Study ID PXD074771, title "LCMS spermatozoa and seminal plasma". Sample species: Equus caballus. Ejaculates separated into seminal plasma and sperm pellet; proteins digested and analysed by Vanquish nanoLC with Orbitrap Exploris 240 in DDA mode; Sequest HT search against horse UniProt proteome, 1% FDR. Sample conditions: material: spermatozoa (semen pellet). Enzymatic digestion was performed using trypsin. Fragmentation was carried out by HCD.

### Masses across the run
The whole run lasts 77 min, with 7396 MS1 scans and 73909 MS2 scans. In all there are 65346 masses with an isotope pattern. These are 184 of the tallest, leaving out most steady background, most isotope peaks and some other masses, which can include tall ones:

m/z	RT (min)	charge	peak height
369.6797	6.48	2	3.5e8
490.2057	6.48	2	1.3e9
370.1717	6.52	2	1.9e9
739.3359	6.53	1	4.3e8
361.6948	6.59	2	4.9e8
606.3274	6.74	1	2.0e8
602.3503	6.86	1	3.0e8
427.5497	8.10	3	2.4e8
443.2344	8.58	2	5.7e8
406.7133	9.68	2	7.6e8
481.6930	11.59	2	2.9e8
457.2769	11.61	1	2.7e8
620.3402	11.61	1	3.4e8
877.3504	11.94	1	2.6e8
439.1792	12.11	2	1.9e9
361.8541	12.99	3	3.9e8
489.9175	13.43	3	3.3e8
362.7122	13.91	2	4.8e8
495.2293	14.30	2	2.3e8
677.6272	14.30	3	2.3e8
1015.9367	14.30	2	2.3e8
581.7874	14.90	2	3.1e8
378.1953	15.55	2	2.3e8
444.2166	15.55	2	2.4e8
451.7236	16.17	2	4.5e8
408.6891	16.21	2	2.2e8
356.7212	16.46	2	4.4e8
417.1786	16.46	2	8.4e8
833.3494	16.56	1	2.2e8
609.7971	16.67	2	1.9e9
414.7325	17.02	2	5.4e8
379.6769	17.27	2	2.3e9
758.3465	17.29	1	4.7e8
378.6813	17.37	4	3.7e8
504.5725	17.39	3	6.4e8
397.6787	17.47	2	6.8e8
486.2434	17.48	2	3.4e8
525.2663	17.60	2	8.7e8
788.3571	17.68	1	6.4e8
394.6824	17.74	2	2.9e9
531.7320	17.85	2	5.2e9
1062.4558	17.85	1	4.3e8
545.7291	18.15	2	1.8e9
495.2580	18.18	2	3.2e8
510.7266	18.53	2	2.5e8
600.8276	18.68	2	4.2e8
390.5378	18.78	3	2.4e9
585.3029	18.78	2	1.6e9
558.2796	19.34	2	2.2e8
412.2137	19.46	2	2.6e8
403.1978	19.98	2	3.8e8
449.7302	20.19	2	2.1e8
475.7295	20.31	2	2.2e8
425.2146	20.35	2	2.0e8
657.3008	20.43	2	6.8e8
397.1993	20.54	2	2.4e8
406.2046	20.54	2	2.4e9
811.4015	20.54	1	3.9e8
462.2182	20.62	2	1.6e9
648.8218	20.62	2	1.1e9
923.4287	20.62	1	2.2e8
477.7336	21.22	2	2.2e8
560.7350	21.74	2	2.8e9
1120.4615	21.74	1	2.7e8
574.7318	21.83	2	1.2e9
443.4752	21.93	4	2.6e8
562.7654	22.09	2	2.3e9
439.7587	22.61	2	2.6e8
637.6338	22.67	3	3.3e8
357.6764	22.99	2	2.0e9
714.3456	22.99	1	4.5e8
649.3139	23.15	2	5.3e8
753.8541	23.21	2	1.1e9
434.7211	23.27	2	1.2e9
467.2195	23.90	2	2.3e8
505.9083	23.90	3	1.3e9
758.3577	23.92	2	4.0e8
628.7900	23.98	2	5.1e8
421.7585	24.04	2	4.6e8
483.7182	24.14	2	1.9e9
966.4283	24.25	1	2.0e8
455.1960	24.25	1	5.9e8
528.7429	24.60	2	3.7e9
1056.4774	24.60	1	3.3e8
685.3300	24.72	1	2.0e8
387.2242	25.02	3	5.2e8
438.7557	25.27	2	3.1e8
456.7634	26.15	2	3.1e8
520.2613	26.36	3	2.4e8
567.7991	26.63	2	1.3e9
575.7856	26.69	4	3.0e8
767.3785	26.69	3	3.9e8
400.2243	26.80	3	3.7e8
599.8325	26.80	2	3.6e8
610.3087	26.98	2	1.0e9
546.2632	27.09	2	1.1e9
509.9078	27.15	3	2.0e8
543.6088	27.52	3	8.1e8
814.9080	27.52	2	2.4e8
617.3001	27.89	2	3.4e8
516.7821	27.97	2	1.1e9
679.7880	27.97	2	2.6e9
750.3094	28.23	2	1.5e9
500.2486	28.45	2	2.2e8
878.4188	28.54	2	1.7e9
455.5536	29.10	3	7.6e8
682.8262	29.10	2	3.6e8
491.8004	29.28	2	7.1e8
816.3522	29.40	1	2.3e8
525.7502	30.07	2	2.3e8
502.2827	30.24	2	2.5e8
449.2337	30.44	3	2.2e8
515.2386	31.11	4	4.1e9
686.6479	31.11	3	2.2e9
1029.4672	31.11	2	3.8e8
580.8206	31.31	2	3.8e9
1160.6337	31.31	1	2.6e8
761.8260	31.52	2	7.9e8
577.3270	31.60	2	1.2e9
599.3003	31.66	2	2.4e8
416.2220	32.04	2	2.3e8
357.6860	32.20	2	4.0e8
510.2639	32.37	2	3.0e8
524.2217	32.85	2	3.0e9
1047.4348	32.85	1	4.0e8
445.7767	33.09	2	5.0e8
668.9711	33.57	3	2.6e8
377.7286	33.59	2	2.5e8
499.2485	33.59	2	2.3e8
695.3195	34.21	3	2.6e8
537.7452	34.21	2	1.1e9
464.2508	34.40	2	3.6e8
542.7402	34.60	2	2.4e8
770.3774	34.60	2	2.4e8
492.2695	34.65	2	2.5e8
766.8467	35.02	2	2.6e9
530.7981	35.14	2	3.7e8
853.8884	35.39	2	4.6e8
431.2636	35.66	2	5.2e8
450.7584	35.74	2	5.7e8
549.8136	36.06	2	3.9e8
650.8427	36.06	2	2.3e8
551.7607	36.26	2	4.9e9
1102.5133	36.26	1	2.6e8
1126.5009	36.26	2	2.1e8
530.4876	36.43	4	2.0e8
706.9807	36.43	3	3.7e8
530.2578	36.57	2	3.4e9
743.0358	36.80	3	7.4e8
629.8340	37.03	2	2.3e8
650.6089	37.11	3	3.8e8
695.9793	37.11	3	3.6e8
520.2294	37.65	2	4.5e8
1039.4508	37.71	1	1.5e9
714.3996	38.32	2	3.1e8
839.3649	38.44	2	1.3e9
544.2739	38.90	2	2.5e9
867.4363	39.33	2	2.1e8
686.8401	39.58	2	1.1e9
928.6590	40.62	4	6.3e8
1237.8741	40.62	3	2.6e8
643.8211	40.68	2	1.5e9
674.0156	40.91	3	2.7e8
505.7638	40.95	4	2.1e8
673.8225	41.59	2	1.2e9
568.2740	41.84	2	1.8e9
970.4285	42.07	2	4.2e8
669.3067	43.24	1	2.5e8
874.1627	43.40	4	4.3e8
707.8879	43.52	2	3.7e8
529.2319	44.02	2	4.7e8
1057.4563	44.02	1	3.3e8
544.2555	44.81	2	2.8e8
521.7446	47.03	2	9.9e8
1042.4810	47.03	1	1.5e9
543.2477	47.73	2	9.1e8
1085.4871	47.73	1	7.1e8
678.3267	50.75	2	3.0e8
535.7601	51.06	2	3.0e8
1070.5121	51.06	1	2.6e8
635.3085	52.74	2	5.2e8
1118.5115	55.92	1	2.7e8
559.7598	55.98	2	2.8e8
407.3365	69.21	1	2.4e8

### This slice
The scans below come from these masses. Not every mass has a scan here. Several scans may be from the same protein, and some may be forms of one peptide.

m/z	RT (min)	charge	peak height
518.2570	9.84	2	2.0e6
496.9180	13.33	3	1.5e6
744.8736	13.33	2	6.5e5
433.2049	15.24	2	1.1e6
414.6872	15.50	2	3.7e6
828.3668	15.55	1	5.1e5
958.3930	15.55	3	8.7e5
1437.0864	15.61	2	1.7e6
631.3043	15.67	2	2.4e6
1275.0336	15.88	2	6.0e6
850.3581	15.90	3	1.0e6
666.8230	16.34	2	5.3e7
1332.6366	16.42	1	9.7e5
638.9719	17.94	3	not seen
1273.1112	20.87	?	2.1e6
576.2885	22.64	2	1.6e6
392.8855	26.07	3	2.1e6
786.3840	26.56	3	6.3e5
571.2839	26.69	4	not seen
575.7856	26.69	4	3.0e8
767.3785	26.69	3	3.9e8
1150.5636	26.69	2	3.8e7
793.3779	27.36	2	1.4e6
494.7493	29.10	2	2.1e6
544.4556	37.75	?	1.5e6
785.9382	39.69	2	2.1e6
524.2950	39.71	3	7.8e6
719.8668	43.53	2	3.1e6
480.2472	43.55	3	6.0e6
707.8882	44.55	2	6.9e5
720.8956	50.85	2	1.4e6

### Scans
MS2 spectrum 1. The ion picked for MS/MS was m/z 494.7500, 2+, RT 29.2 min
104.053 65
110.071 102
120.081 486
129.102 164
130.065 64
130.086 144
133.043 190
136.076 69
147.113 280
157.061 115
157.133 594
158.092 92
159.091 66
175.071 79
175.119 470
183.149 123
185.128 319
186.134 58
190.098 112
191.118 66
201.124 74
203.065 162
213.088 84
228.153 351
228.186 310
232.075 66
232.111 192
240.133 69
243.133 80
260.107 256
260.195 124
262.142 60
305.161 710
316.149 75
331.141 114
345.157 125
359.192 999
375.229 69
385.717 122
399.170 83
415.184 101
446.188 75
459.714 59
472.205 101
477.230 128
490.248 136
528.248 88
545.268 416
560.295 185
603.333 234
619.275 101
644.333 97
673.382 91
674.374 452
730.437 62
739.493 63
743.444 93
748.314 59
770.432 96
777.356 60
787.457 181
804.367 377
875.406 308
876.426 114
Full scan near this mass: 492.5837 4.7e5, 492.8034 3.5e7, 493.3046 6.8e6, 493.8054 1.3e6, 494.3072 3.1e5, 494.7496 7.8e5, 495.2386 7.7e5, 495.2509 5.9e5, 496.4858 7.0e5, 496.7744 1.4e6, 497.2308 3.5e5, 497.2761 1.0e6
Match: LAC(+57.02)VWPDK (very strong)
From: ADAM metallopeptidase domain 18 (ADAM18, A0A9L0SY00)
Peak annotations: y1+ (147.113); y2+ (262.142); y3+ (359.192); y4+ (545.268); y5+ (644.333); y6+ (804.367); y7+ (875.406); b2+ (185.128); b3+ (345.157); y1-H2O+ (129.102); y1-NH3+ (130.086); y4-NH3+ (528.248); a2+ (157.133); internal AC(+57.02)V (331.141); internal C(+57.02)VW (446.188); immonium C(cam) (133.043); immonium W (159.091)

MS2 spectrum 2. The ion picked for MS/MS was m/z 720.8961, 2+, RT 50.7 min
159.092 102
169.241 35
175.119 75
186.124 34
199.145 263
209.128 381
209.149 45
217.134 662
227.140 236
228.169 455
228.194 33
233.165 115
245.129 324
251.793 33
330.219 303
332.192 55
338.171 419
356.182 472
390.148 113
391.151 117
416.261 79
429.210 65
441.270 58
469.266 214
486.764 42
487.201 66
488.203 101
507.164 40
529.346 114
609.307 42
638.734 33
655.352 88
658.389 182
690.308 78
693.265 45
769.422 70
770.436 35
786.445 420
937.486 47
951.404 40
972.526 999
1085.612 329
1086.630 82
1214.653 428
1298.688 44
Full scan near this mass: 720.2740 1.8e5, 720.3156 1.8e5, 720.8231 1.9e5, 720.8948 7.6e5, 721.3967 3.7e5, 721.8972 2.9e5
Match: (+26.02)-VTEIWQELLQR (strong)
From: Superoxide dismutase [Cu-Zn] (SOD3, A0A9L0SUY6)
Peak annotations: y1+ (175.119); y3+ (416.261); y4+ (529.346); y5+ (658.389); y6+ (786.445); y7+ (972.526); y7++ (486.764); y8+ (1085.612); y9+ (1214.653); b2+ (227.140); b3+ (356.182); b4+ (469.266); y6-NH3+ (769.422); b2-H2O+ (209.128); b3-H2O+ (338.171); a2+ (199.145); a4+ (441.270); internal EIW (429.210); immonium W (159.092)

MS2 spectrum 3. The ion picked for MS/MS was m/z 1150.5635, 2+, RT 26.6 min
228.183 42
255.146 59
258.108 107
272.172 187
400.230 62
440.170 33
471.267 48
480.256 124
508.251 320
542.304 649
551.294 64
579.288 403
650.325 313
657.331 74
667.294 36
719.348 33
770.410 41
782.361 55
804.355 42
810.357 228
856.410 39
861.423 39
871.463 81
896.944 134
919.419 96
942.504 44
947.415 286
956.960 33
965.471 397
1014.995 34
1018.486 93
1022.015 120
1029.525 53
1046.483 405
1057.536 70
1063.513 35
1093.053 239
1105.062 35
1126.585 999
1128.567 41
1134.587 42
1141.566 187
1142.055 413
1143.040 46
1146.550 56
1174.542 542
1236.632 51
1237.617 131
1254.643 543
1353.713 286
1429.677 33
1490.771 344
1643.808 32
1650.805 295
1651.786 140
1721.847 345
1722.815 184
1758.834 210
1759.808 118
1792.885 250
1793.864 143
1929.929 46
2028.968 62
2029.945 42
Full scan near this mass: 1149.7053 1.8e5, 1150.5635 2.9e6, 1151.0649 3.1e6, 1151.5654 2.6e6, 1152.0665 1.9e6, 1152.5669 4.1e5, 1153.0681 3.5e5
Match: DAALHAAC(+57.02)HVQPSATLDAAQPR (very strong)
From: Superoxide dismutase [Cu-Zn] (SOD3, A0A9L0SUY6)
Peak annotations: y2+ (272.172); y3+ (400.230); y4+ (471.267); y5+ (542.304); y6+ (657.331); y7+ (770.410); y8+ (871.463); y9+ (942.504); y10+ (1029.525); y11+ (1126.585); y12+ (1254.643); y13+ (1353.713); y14+ (1490.771); y15+ (1650.805); y16+ (1721.847); y16++ (861.423); y17+ (1792.885); y17++ (896.944); y18+ (1929.929); y18++ (965.471); y19++ (1022.015); y20++ (1057.536); y21++ (1093.053); b3+ (258.108); b5+ (508.251); b6+ (579.288); b7+ (650.325); b8+ (810.357); b9+ (947.415); b10+ (1046.483); b11+ (1174.542); b14+ (1429.677); b16+ (1643.808); b17+ (1758.834); b20+ (2028.968); b21++ (1063.513); y2-NH3+ (255.146); y12-H2O+ (1236.632); y12-NH3+ (1237.617); y18-NH3++ (956.960); a5+ (480.256); a6+ (551.294); a8+ (782.361); a9+ (919.419); a10+ (1018.486); a11+ (1146.550); precursor-H2O++ (1141.566); precursor-NH3++ (1142.055); internal HAAC(+57.02) (440.170)

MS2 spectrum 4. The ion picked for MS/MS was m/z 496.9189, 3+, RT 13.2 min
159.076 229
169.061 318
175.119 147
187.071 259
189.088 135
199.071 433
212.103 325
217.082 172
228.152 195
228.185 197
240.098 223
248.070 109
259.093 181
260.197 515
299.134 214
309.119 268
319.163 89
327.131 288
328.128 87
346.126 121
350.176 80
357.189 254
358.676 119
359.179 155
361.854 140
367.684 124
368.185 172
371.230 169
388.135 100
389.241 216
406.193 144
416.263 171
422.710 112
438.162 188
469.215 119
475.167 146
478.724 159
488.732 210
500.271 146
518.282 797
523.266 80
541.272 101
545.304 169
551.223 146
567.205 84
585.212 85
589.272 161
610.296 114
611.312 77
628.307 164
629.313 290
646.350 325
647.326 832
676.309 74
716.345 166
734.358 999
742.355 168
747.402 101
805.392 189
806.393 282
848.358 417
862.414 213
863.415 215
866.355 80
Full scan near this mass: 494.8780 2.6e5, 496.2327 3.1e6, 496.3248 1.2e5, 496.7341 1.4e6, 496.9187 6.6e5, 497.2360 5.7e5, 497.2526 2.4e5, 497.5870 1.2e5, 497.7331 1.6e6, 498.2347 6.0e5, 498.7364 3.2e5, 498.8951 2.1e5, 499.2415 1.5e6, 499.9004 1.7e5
Match: RAEPSSNTTEQIR (very strong)
From: Superoxide dismutase [Cu-Zn] (SOD3, A0A9L0SUY6)
Peak annotations: y1+ (175.119); y3+ (416.263); y4+ (545.304); y5+ (646.350); y6+ (747.402); b3+ (357.189); b5+ (541.272); b6+ (628.307); b7+ (742.355); y7-NH3++ (422.710); b5-H2O+ (523.266); b6-H2O+ (610.296)

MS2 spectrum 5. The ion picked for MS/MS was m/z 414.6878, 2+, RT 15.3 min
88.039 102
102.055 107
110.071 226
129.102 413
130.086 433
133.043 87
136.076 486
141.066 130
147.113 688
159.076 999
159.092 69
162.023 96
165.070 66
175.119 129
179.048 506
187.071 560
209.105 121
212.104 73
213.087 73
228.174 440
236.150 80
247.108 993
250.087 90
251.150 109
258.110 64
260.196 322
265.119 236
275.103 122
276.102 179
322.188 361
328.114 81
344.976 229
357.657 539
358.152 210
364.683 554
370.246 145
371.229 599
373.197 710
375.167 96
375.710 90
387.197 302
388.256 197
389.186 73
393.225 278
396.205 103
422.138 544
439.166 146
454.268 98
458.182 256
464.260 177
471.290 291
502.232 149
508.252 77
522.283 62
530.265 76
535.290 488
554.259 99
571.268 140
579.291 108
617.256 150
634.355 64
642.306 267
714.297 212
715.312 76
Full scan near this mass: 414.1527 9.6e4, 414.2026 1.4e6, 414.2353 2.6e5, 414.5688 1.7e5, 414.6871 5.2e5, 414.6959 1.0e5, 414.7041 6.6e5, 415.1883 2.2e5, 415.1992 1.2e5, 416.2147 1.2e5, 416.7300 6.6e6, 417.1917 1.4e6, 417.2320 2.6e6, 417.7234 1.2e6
Against scan 3, the neutral mass is about 1471.75 Da lighter. Shared peaks include scan 3's b3+, b5+ and b6+. Shifted by that mass: that scan's y15+ to 179.048 (y1+ here), y18+ to 458.182 (y4+ here).
Match: DAALHAAC(+57.02) (very strong)
From: Superoxide dismutase [Cu-Zn] (SOD3, A0A9L0SUY6)
Peak annotations: y1+ (179.048); y2+ (250.087); y4+ (458.182); y5+ (571.268); y6+ (642.306); b2+ (187.071); b3+ (258.110); b5+ (508.252); b6+ (579.291); a1+ (88.039); a2+ (159.076); internal ALH (322.188); internal AALH (393.225); immonium H (110.071); immonium C(cam) (133.043)

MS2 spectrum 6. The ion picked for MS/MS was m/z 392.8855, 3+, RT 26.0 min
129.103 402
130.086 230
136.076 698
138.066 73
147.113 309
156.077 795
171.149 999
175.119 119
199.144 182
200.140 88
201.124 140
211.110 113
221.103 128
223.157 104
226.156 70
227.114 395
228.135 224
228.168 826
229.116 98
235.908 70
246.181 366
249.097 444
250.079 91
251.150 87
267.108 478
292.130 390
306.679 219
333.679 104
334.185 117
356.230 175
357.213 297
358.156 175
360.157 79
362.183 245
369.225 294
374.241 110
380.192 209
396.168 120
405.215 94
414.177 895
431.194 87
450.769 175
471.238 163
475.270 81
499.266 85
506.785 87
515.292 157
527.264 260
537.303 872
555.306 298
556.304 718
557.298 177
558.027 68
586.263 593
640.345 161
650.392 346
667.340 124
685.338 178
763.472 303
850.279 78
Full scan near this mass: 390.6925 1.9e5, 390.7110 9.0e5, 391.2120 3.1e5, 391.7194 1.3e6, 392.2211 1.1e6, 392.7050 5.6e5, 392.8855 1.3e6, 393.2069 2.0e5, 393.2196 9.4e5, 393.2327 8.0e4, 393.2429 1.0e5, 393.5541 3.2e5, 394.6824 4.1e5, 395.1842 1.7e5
Match: FEHIIYQVK (very strong)
From: ADAM metallopeptidase domain 18 (ADAM18, A0A9L0SY00)
Peak annotations: y1+ (147.113); y2+ (246.181); y3+ (374.241); y4+ (537.303); y5+ (650.392); y6+ (763.472); y7++ (450.769); y8++ (515.292); b3+ (414.177); b4+ (527.264); b5+ (640.345); y1-H2O+ (129.103); y1-NH3+ (130.086); y2-H2O+ (228.168); y3-H2O+ (356.230); y3-NH3+ (357.213); b3-H2O+ (396.168); a4+ (499.266); internal EHI-H2O (362.183); internal EHI (380.192); internal IYQ (405.215); immonium Y (136.076)

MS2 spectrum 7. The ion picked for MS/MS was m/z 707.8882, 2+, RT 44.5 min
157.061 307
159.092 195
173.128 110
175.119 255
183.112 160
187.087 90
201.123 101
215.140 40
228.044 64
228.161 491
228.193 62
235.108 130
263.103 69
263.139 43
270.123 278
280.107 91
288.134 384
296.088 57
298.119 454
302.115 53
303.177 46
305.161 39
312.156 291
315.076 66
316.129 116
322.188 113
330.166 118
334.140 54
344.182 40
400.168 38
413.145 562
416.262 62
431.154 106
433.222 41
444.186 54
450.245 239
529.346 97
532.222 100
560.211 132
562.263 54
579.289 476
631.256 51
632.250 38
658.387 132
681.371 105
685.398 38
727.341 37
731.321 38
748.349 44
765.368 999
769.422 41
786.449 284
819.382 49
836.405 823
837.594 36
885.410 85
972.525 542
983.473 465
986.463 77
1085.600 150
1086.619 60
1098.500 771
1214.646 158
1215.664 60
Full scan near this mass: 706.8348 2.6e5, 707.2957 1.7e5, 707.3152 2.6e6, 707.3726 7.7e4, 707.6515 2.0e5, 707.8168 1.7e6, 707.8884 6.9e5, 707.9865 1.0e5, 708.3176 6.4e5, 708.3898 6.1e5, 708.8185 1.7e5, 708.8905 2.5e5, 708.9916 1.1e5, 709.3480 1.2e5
Against scan 2, the neutral mass is about 26.02 Da lighter. The peaks in common include that scan's y1+, y3+, y4+, y5+, y6+, y7+, y8+ and y9+. Moved by the same mass: scan 2's b2+ to 201.123, b3+ to 330.166.
Match: VTEIWQELLQR (very strong)
From: Superoxide dismutase [Cu-Zn] (SOD3, A0A9L0SUY6)
Peak annotations: y1+ (175.119); y2+ (303.177); y3+ (416.262); y4+ (529.346); y5+ (658.387); y6+ (786.449); y7+ (972.525); y8+ (1085.600); y9+ (1214.646); b2+ (201.123); b3+ (330.166); y6-NH3+ (769.422); b2-H2O+ (183.112); b3-H2O+ (312.156); a2+ (173.128); internal TEI (344.182); internal WQE (444.186); immonium W (159.092)

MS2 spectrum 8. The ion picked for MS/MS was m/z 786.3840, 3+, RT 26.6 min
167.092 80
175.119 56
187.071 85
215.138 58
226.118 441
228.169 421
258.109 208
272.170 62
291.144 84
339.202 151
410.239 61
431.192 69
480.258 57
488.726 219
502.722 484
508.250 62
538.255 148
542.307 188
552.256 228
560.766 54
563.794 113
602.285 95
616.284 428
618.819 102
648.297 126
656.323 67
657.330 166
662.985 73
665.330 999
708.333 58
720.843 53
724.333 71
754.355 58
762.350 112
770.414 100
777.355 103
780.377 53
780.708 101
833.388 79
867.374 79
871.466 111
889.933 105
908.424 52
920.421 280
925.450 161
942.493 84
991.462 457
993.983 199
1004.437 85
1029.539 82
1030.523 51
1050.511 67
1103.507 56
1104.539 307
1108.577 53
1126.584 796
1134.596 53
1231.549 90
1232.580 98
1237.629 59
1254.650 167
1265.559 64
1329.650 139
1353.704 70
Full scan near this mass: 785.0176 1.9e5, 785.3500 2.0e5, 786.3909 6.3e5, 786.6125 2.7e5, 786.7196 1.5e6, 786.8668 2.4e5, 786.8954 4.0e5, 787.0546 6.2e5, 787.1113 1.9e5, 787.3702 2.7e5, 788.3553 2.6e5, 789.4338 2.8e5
Relative to scan 3, the neutral mass is about 57.02 Da heavier. The peaks in common include scan 3's y6+, y7+, y8+, y9+, y10+, y11+, y12+ and y13+. Moved by the same mass, divided by the ion's charge: scan 3's b9+ to 1004.437, b10+ to 1103.507, b11+ to 1231.549, y16++ to 889.933, y17++ to 925.450.
Match: DAALHAAC(+57.02)H(+57.02)VQPSATLDAAQPR (weak)
From: Superoxide dismutase [Cu-Zn] (SOD3, A0A9L0SUY6), if the peptide is right
Peak annotations: y1+ (175.119); y2+ (272.170); y5+ (542.307); y6+ (657.330); y7+ (770.414); y8+ (871.466); y9+ (942.493); y10+ (1029.539); y11+ (1126.584); y11++ (563.794); y12+ (1254.650); y13+ (1353.704); y16++ (889.933); y17++ (925.450); y18++ (993.983); y19++ (1050.511); b2+ (187.071); b3+ (258.109); b5+ (508.250); b9+ (1004.437); b9++ (502.722); b10+ (1103.507); b10++ (552.256); b11+ (1231.549); b11++ (616.284); b13++ (708.333); b17++ (908.424); y11-H2O+ (1108.577); y12-NH3+ (1237.629); y12-H2O++ (618.819); a5+ (480.258); precursor-H2O+++ (780.377); precursor-NH3+++ (780.708); internal TL (215.138); internal QP (226.118)

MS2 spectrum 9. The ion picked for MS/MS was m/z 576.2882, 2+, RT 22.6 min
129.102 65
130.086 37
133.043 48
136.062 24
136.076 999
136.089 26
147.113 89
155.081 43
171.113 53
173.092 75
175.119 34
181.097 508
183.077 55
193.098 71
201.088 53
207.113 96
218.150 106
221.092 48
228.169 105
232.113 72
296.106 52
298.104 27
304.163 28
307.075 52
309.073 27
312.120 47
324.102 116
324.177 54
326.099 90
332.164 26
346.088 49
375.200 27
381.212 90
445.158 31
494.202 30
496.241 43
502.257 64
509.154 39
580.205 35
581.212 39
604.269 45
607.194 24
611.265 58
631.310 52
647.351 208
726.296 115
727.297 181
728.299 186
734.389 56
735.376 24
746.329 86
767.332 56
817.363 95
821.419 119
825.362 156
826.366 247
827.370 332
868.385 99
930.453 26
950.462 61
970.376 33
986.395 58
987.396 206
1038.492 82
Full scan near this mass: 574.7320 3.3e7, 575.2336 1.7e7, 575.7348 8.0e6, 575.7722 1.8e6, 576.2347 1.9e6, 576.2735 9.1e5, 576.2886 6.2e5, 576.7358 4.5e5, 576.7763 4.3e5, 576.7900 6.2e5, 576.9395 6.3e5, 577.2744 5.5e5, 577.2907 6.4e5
Match: IGLTYNDNNK (very strong)
From: ADAM metallopeptidase domain 18 (ADAM18, A0A9L0SY00)
Peak annotations: y1+ (147.113); y3+ (375.200); y5+ (604.269); y6+ (767.332); y7+ (868.385); y9+ (1038.492); b2+ (171.113); y1-H2O+ (129.102); y1-NH3+ (130.086); immonium Y (136.076)
Likely also present: YC(+57.02)VDDDYAK/2 at m/z 574.73, with y2+ (218.150); b2+ (324.102); y3+ (381.212); y4+ (496.241); y5+ (611.265); y6+ (726.296); y7+ (825.362)

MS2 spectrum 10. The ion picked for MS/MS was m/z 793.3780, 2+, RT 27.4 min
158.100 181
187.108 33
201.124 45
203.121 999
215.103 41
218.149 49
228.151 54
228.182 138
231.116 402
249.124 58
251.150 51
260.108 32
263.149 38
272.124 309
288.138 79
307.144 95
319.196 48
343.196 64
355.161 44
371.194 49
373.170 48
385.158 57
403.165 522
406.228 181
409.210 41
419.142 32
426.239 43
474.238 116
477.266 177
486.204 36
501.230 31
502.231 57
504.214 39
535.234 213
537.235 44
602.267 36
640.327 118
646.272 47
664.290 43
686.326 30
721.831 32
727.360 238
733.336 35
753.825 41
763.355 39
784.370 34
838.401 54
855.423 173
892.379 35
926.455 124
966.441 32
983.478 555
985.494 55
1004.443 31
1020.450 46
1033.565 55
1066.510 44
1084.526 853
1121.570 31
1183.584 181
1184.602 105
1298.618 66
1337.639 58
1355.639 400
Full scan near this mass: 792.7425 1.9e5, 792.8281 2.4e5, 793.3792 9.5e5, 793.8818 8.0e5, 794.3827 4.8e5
Match: MVGDVTGAQSYASTAK (very strong)
From: Interferon-induced transmembrane protein 1-like (LOC100050797, A0A5F5PP62)
Peak annotations: y2+ (218.149); y3+ (319.196); y4+ (406.228); y5+ (477.266); y6+ (640.327); y7+ (727.360); y8+ (855.423); y9+ (926.455); y10+ (983.478); y11+ (1084.526); y12+ (1183.584); y13+ (1298.618); y14+ (1355.639); b2+ (231.116); b3+ (288.138); b4+ (403.165); b5+ (502.231); y2-NH3+ (201.124); y8-NH3+ (838.401); y10-NH3+ (966.441); y11-H2O+ (1066.510); y14-H2O+ (1337.639); b4-H2O+ (385.158); a2+ (203.121); a5+ (474.238); precursor-H2O++ (784.370); internal DV-CO (187.108); internal DV (215.103); internal VGD (272.124); internal VGDV (371.194); internal GDVT (373.170)

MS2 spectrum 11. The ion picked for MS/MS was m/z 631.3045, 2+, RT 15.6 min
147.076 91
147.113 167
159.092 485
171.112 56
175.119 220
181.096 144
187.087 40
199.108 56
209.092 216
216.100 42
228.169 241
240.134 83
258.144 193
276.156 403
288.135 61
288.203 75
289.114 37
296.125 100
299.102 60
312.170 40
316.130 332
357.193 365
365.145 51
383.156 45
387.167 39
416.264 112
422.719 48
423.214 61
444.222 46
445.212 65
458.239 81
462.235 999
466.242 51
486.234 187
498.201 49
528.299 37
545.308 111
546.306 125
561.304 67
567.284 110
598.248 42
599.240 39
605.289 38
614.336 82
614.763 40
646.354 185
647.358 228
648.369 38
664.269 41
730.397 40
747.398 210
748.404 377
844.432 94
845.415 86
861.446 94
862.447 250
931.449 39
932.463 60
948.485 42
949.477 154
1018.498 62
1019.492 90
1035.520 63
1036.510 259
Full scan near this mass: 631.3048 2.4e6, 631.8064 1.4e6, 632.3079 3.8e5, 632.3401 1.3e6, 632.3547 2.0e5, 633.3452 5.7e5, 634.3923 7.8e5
Compared with scan 4, the neutral mass is about 227.14 Da lighter. Shared peaks include scan 4's y1+, y3+, y4+, y5+ and y6+.
Match: EPSSNTTEQIR (very strong)
From: Superoxide dismutase [Cu-Zn] (SOD3, A0A9L0SUY6)
Peak annotations: y1+ (175.119); y2+ (288.203); y3+ (416.264); y4+ (545.308); y5+ (646.354); y6+ (747.398); y7+ (861.446); y8+ (948.485); y9+ (1035.520); y7-NH3+ (844.432); y7-NH3++ (422.719); y8-NH3+ (931.449); y9-NH3+ (1018.498); b2-H2O+ (209.092); b3-H2O+ (296.125); b4-H2O+ (383.156); b6-H2O+ (598.248); b6-NH3+ (599.240); a2+ (199.108); internal SSN (289.114)

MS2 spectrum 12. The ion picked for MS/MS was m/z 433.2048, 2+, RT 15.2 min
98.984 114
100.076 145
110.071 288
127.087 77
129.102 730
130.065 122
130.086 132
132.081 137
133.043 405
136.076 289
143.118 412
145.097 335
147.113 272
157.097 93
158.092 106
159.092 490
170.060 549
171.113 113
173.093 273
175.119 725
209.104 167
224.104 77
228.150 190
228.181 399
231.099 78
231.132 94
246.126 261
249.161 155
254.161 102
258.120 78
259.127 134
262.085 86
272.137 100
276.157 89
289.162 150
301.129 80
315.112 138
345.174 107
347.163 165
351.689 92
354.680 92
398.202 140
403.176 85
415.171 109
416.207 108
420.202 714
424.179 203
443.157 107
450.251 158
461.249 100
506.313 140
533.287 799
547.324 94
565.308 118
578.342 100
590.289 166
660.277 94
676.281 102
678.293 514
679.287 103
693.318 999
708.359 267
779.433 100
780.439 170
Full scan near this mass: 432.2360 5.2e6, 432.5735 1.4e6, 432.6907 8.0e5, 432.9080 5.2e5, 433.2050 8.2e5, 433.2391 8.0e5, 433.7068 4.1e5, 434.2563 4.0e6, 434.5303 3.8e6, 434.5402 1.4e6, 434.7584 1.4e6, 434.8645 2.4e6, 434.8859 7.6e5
Match: ATC(+57.02)IMNR (very strong)
From: ADAM metallopeptidase domain 18 (ADAM18, A0A9L0SY00)
Peak annotations: y1+ (175.119); y2+ (289.162); y3+ (420.202); y4+ (533.287); y5+ (693.318); y5++ (347.163); b2+ (173.093); y1-NH3+ (158.092); y2-NH3+ (272.137); y3-NH3+ (403.176); b3-H2O+ (315.112); a2+ (145.097); immonium C(cam) (133.043)

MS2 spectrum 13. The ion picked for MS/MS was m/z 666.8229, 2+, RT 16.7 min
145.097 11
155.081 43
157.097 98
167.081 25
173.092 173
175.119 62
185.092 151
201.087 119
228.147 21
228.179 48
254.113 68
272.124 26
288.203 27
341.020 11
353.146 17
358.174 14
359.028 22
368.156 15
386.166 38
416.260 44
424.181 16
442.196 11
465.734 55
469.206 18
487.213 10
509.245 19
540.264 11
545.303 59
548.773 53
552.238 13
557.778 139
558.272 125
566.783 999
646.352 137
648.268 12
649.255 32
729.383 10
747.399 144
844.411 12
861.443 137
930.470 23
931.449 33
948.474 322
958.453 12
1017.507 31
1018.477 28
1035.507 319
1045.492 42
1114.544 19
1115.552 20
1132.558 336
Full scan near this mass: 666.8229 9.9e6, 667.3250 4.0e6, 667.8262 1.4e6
Against scan 11, this peptide measures about 71.04 Da heavier. The peaks in common include that scan's y2+, y3+, y4+, y5+, y6+, y7+, y8+ and y9+.
Match: AEPSSNTTEQIR (very strong)
From: Superoxide dismutase [Cu-Zn] (SOD3, A0A9L0SUY6)
Peak annotations: y1+ (175.119); y2+ (288.203); y3+ (416.260); y4+ (545.303); y5+ (646.352); y6+ (747.399); y7+ (861.443); y8+ (948.474); y9+ (1035.507); y10+ (1132.558); y10++ (566.783); b2+ (201.087); y6-H2O+ (729.383); y7-NH3+ (844.411); y8-H2O+ (930.470); y8-NH3+ (931.449); y8-H2O++ (465.734); y9-NH3+ (1018.477); y10-H2O+ (1114.544); y10-H2O++ (557.778); y10-NH3++ (558.272); a2+ (173.092); internal PS-CO (157.097); internal PS-H2O (167.081); internal PS (185.092); internal PSS-H2O (254.113); internal PSS (272.124); internal PSSN (386.166); internal PSSNT (487.213); y10-H2O+ isotope (1115.552)

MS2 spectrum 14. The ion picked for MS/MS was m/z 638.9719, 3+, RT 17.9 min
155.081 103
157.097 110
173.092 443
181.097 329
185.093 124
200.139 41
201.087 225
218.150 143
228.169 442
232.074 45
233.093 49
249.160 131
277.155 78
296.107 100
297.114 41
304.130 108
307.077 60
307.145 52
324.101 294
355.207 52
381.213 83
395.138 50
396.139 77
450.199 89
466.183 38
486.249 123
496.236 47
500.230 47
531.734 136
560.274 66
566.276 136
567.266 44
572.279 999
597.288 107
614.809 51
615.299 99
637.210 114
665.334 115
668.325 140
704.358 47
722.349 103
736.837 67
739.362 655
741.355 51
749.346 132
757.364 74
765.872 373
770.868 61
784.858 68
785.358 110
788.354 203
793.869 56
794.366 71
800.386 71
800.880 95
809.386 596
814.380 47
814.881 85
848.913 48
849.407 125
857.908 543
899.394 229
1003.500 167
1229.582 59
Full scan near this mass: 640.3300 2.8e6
Relative to scan 13, the neutral mass is about 582.26 Da heavier. The peaks in common include that scan's b2+. Shifted by that mass, divided by the ion's charge: scan 13's y1+ to 757.364 (y6+ here), y10++ to 857.908 (y15++ here).
Match: AEPSSNTTEQIRDMHAK (very strong)
From: Superoxide dismutase [Cu-Zn] (SOD3, A0A9L0SUY6)
Peak annotations: y2+ (218.150); y3+ (355.207); y4+ (486.249); y6+ (757.364); y10++ (614.809); y11++ (665.334); y12++ (722.349); y13++ (765.872); y14++ (809.386); y15++ (857.908); y15+++ (572.279); b2+ (201.087); b8+ (788.354); y2-H2O+ (200.139); y6-H2O+ (739.362); y14-H2O++ (800.386); y14-NH3++ (800.880); y15-H2O++ (848.913); y15-NH3++ (849.407); a2+ (173.092); internal PS-CO (157.097); internal PS (185.093)

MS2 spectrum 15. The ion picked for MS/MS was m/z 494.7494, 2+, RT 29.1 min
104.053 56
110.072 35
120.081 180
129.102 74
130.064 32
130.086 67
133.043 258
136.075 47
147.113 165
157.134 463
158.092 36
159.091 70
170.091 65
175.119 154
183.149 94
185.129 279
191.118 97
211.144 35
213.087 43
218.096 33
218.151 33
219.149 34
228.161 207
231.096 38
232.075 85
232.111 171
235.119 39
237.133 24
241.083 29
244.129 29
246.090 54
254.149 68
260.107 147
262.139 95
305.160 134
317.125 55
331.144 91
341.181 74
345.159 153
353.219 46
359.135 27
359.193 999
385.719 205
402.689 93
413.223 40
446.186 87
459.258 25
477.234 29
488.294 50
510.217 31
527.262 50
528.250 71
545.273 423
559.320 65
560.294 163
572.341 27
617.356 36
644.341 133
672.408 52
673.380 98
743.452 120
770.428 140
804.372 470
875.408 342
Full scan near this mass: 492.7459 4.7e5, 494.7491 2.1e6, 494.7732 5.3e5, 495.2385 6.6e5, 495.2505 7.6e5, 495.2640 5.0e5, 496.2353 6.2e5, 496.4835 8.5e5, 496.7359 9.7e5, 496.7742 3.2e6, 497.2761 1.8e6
Same precursor as scan 1 and at about the same time. Shared peaks include that scan's b3+, y1+, y2+, y3+, y4+, y5+, y6+ and y7+.
Match: LAC(+57.02)VWPDK (very strong)
From: ADAM metallopeptidase domain 18 (ADAM18, A0A9L0SY00)
Peak annotations: y1+ (147.113); y2+ (262.139); y3+ (359.193); y4+ (545.273); y5+ (644.341); y6+ (804.372); y6++ (402.689); y7+ (875.408); b2+ (185.129); b3+ (345.159); y1-H2O+ (129.102); y1-NH3+ (130.086); y2-H2O+ (244.129); y3-H2O+ (341.181); y4-H2O+ (527.262); y4-NH3+ (528.250); a2+ (157.134); internal PD (213.087); internal AC(+57.02) (232.075); internal C(+57.02)V-CO (232.111); internal C(+57.02)V (260.107); internal AC(+57.02)V (331.144); internal C(+57.02)VW (446.186); immonium C(cam) (133.043); immonium W (159.091)

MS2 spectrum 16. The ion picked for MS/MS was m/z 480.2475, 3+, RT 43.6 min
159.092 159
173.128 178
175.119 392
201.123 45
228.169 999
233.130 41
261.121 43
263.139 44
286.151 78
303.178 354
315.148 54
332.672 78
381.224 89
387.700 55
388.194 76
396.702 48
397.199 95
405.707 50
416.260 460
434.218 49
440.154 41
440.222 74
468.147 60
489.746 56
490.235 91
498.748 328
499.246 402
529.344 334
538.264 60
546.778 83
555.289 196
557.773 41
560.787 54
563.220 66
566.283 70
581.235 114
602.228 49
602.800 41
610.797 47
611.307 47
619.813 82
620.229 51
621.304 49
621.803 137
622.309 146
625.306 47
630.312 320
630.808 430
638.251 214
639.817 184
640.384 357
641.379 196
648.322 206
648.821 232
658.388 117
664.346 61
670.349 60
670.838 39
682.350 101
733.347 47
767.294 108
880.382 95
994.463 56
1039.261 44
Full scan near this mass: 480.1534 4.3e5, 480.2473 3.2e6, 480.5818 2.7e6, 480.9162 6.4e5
Compared with scan 7, this peptide measures about 23.96 Da heavier. The peaks in common include scan 7's b2+, y1+, y2+, y3+ and y4+. Moved by the same mass: scan 7's y5+ to 682.350.
Match: VTEIWQELLQR with an aluminium ion in place of three protons (+23.958 Da) (unlocalised) (strong)
From: Superoxide dismutase [Cu-Zn] (SOD3, A0A9L0SUY6)
Peak annotations: y1+ (175.119); y2+ (303.178); y3+ (416.260); y4+ (529.344); y5+ (682.350); y6++ (405.707); y7++ (498.748); y8++ (555.289); y9++ (619.813); b2+ (201.123); y2-NH3+ (286.151); y5-H2O+ (664.346); y5-H2O++ (332.672); y6-H2O++ (396.702); y6-NH3++ (397.199); y7-H2O++ (489.746); y7-NH3++ (490.235); y8-NH3++ (546.778); y9-H2O++ (610.797); y9-NH3++ (611.307); a2+ (173.128); internal WQE(+23.96) (468.147); internal IWQE(+23.96) (581.235); immonium W (159.092); y7++ isotope (499.246)

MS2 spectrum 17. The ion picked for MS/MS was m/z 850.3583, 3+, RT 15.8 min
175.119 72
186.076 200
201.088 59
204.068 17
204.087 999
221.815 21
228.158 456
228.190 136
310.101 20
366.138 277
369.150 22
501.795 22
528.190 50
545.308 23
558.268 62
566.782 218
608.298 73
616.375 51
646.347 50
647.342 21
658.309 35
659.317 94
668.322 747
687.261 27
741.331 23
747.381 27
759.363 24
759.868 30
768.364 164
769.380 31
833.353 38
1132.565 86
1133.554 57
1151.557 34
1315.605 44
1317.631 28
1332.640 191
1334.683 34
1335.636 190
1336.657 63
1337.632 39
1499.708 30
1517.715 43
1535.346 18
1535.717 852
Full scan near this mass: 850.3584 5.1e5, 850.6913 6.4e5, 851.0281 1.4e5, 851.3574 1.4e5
Match: AEPSSN(+1216.42)TTEQIR (strong)
From: Superoxide dismutase [Cu-Zn] (SOD3, A0A9L0SUY6)
Peak annotations: y1+ (175.119); y4+ (545.308); y5+ (646.347); y10+ (1132.565); y10++ (566.782); b2+ (201.088); y10-NH3++ (558.268); ox HexNAc-H2O (186.076); ox HexNAc (204.087); ox HexHexNAc (366.138); ox Hex2HexNAc (528.190); Y1++ (768.364); Y0+ (1332.640); Y1+ (1535.717)

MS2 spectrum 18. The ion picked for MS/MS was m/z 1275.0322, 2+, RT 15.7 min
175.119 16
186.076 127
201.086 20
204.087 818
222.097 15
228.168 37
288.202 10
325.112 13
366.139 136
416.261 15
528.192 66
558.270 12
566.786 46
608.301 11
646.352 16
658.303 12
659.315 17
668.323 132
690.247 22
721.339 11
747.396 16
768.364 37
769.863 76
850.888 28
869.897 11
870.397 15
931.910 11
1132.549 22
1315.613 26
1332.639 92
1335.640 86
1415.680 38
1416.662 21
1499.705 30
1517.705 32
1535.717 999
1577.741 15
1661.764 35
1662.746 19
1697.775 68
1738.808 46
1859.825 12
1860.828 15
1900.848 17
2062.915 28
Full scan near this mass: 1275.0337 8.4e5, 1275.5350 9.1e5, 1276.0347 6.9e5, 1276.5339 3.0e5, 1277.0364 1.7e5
Match: AEPSSN(+1216.42)TTEQIR (strong)
From: Superoxide dismutase [Cu-Zn] (SOD3, A0A9L0SUY6)
Peak annotations: y1+ (175.119); y2+ (288.202); y3+ (416.261); y5+ (646.352); y6+ (747.396); y10+ (1132.549); y10++ (566.786); b2+ (201.086); y10-NH3++ (558.270); ox HexNAc-H2O (186.076); ox HexNAc (204.087); ox HexHexNAc (366.139); ox Hex2HexNAc (528.192); Y1++ (768.364); Y2++ (869.897); Y0+ (1332.639); Y1+ (1535.717); Y2+ (1738.808); Y3+ (1900.848); Y4+ (2062.915); Y2++ isotope (870.397)

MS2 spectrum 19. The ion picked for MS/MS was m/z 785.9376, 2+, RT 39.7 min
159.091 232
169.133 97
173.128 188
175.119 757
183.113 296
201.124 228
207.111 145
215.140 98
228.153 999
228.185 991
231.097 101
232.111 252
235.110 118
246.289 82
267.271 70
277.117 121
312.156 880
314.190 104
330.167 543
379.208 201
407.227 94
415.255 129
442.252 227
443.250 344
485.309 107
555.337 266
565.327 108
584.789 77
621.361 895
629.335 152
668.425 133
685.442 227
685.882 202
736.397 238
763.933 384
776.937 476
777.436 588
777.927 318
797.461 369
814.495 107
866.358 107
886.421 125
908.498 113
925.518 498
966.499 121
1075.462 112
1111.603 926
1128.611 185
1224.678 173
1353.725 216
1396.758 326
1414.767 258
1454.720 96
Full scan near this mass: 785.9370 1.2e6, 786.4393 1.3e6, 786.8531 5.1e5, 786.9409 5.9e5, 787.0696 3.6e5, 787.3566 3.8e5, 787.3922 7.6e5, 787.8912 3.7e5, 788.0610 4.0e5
Relative to scan 7, the neutral mass is about 156.10 Da heavier. Shared peaks include that scan's b2+, b3+ and y1+. Moved by the same mass: scan 7's y4+ to 685.442 (y5+ here), y5+ to 814.495 (y6+ here), y7+ to 1128.611 (y8+ here).
Match: VTEIWQELLQRR (very strong)
From: Superoxide dismutase [Cu-Zn] (SOD3, A0A9L0SUY6)
Peak annotations: y1+ (175.119); y5+ (685.442); y6+ (814.495); y8+ (1128.611); y9++ (621.361); y10++ (685.882); y11++ (736.397); b2+ (201.124); b3+ (330.167); b4+ (443.250); b5+ (629.335); b7+ (886.421); b11+ (1396.758); y2-NH3+ (314.190); y3-NH3+ (442.252); y4-NH3+ (555.337); y5-NH3+ (668.425); y6-NH3+ (797.461); y7-NH3+ (925.518); y8-NH3+ (1111.603); y9-NH3+ (1224.678); y10-NH3+ (1353.725); b2-H2O+ (183.113); b3-H2O+ (312.156); a2+ (173.128); a4+ (415.255); precursor-H2O++ (776.937); precursor-NH3++ (777.436); internal TE (231.097); immonium W (159.091)

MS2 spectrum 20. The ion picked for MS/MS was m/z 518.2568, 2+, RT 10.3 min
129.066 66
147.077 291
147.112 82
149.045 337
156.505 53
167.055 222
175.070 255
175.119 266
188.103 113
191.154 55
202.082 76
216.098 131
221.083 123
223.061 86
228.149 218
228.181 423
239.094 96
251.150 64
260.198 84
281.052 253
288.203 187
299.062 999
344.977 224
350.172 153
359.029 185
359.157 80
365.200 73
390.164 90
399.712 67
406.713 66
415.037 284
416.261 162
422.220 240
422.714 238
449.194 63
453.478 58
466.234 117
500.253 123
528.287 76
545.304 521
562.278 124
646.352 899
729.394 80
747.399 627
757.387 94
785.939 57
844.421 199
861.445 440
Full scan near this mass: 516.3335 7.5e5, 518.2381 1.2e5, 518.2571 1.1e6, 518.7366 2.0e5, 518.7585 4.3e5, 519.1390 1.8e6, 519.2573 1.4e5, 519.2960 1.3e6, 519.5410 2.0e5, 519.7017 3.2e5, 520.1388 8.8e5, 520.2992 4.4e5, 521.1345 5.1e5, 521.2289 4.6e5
Against scan 11, this peptide measures about 226.10 Da lighter. Shared peaks include that scan's y1+, y2+, y3+, y4+, y5+, y6+ and y7+.
Match: SSNTTEQIR (very strong)
From: Superoxide dismutase [Cu-Zn] (SOD3, A0A9L0SUY6)
Peak annotations: y1+ (175.119); y2+ (288.203); y3+ (416.261); y4+ (545.304); y5+ (646.352); y6+ (747.399); y7+ (861.445); b2+ (175.070); b4+ (390.164); y6-H2O+ (729.394); y6-H2O++ (365.200); y7-NH3+ (844.421); y7-H2O++ (422.220); y7-NH3++ (422.714); a2+ (147.077); internal NT-CO (188.103); internal SN (202.082); internal NT (216.098); internal TEQ (359.157)

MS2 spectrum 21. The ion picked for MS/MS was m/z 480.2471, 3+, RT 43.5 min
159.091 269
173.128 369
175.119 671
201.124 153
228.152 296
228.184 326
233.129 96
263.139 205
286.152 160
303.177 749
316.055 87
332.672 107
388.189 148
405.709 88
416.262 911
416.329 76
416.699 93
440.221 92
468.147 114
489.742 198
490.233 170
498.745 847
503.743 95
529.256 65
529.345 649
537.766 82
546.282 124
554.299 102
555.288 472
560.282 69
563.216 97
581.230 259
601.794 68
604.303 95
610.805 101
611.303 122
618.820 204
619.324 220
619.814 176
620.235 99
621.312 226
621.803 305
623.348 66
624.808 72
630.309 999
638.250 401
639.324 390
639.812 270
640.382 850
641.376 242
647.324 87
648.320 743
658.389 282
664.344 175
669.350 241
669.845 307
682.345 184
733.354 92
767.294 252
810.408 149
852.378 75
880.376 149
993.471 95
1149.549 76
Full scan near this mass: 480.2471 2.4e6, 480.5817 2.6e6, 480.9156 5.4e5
Same precursor as scan 16 and at about the same time. Recurring here: scan 16's y2+, y3+, y4+, y5+, y6++, y7++, y8++ and y9++.
Match: VTEIWQELLQR with an aluminium ion in place of three protons (+23.958 Da) (unlocalised) (strong)
From: Superoxide dismutase [Cu-Zn] (SOD3, A0A9L0SUY6)
Peak annotations: y1+ (175.119); y2+ (303.177); y3+ (416.262); y4+ (529.345); y5+ (682.345); y6+ (810.408); y6++ (405.709); y7++ (498.745); y8++ (555.288); y9++ (619.814); b2+ (201.124); y2-NH3+ (286.152); y5-H2O+ (664.344); y5-H2O++ (332.672); y7-H2O++ (489.742); y7-NH3++ (490.233); y8-H2O++ (546.282); y9-H2O++ (610.805); y9-NH3++ (611.303); a2+ (173.128); internal WQE(+23.96) (468.147); internal IWQE(+23.96) (581.230); immonium W (159.091)

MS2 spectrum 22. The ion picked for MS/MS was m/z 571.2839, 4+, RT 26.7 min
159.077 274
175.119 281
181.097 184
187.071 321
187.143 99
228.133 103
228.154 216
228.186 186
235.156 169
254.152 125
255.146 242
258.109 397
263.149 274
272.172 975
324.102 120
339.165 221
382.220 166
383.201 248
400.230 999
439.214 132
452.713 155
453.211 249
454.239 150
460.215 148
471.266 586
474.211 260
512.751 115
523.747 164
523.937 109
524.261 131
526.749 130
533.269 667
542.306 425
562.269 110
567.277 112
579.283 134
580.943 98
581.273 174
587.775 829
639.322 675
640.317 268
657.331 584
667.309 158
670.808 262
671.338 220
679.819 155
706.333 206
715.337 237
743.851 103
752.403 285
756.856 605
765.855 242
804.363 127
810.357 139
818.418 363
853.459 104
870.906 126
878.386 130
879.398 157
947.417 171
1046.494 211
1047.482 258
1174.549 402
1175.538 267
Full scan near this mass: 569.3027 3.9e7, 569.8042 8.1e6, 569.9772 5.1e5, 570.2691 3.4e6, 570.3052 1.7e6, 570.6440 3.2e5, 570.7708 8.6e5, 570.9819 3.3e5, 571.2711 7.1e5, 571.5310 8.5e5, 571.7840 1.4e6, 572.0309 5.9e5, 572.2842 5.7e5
Match: DAALHAAC(+57.02)HVQPSATLD(-18.01)AAQPR (weak) / DAALHAAC(+57.02)HVQPSAT(-18.01)LDAAQPR (very weak) / DAALHAAC(+57.02)HVQPS(-18.01)ATLDAAQPR (very weak)
From: Superoxide dismutase [Cu-Zn] (SOD3, A0A9L0SUY6)
Peak annotations (first sequence): y1+ (175.119); y2+ (272.172); y3+ (400.230); y4+ (471.266); y5+ (542.306); y6+ (639.322); y7+ (752.403); y8+ (853.459); b2+ (187.071); b3+ (258.109); b6+ (579.283); b8+ (810.357); b9+ (947.417); b9++ (474.211); b10+ (1046.494); b10++ (523.747); b11+ (1174.549); b11++ (587.775); b13++ (679.819); b14++ (715.337); b15++ (765.855); b17++ (870.906); b17+++ (580.943); y2-NH3+ (255.146); y3-H2O+ (382.220); y3-NH3+ (383.201); y4-NH3+ (454.239); b13-H2O++ (670.808); b14-H2O++ (706.333); b15-H2O++ (756.856); a2+ (159.077); internal VQ (228.133); internal PSATLD(-18.01) (567.277); b17+++ isotope (581.273)

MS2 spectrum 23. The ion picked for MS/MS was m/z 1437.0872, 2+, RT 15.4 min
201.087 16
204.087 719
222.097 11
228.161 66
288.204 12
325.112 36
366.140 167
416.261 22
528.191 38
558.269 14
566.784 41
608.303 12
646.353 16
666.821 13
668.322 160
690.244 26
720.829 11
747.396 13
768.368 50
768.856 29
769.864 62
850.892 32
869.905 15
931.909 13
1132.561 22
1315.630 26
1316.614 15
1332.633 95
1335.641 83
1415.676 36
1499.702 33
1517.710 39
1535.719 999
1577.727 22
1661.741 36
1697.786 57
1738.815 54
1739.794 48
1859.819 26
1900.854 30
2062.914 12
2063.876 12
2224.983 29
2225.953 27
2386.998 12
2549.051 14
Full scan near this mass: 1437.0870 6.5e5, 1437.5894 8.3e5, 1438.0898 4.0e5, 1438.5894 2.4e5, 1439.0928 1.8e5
Match: AEPSSN(+1540.53)TTEQIR (strong)
From: Superoxide dismutase [Cu-Zn] (SOD3, A0A9L0SUY6)
Peak annotations: y2+ (288.204); y3+ (416.261); y5+ (646.353); y6+ (747.396); y10+ (1132.561); y10++ (566.784); b2+ (201.087); y10-NH3++ (558.269); ox HexNAc (204.087); ox HexHexNAc (366.140); ox Hex2HexNAc (528.191); Y0++ (666.821); Y1++ (768.368); Y2++ (869.905); Y0+ (1332.633); Y1+ (1535.719); Y2+ (1738.815); Y3+ (1900.854); Y4+ (2062.914)

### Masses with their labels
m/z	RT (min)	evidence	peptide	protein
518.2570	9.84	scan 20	SSNTTEQIR	SOD3
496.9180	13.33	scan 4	RAEPSSNTTEQIR	SOD3
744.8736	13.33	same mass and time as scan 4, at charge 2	RAEPSSNTTEQIR	SOD3
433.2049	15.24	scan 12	ATC(+57.02)IMNR	ADAM18
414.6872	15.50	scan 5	DAALHAAC(+57.02)	SOD3
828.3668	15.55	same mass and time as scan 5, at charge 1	DAALHAAC(+57.02)	SOD3
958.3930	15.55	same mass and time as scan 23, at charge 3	AEPSSN(+1540.53)TTEQIR	SOD3
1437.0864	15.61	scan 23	AEPSSN(+1540.53)TTEQIR	SOD3
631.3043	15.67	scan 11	EPSSNTTEQIR	SOD3
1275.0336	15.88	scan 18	AEPSSN(+1216.42)TTEQIR	SOD3
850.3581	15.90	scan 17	AEPSSN(+1216.42)TTEQIR	SOD3
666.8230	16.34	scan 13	AEPSSNTTEQIR	SOD3
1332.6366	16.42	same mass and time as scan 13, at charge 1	AEPSSNTTEQIR	SOD3
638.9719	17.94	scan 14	AEPSSNTTEQIRDMHAK	SOD3
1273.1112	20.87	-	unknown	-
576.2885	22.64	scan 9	IGLTYNDNNK	ADAM18
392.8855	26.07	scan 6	FEHIIYQVK	ADAM18
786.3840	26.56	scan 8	DAALHAAC(+57.02)H(+57.02)VQPSATLDAAQPR (uncertain)	SOD3, if the peptide is right
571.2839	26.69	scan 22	DAALHAAC(+57.02)HVQPSATLD(-18.01)AAQPR (site uncertain)	SOD3
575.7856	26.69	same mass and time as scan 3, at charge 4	DAALHAAC(+57.02)HVQPSATLDAAQPR	SOD3
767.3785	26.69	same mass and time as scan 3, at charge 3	DAALHAAC(+57.02)HVQPSATLDAAQPR	SOD3
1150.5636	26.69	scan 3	DAALHAAC(+57.02)HVQPSATLDAAQPR	SOD3
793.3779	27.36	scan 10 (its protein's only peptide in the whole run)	MVGDVTGAQSYASTAK	Interferon-induced transmembrane protein 1-like (A0A5F5PP62) (rests on one peptide)
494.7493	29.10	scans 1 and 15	LAC(+57.02)VWPDK	ADAM18
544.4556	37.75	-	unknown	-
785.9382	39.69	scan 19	VTEIWQELLQRR	SOD3
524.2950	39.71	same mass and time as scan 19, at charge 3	VTEIWQELLQRR	SOD3
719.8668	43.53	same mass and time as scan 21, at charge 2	VTEIWQELLQR plus an aluminium ion in place of three protons (+23.958 Da), site not determined	SOD3
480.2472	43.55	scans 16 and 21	VTEIWQELLQR plus an aluminium ion in place of three protons (+23.958 Da), site not determined	SOD3
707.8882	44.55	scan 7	VTEIWQELLQR	SOD3
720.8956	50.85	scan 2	(+26.02)-VTEIWQELLQR	SOD3

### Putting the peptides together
- Scans 1, 6, 9, 12 and 15: 4 peptides of ADAM metallopeptidase domain 18 (ADAM18, A0A9L0SY00). These scans cover residues 136-144, 325-334, 340-346 and 551-558 of its 759 residues.
- Scans 2, 3, 4, 5, 7, 11, 13, 14, 16, 17, 18, 19, 20, 21, 22 and 23: 9 peptides of Superoxide dismutase [Cu-Zn] (SOD3, A0A9L0SUY6). These scans cover residues 76-105 and 112-133 of its 296 residues. Scan 8 may belong here too.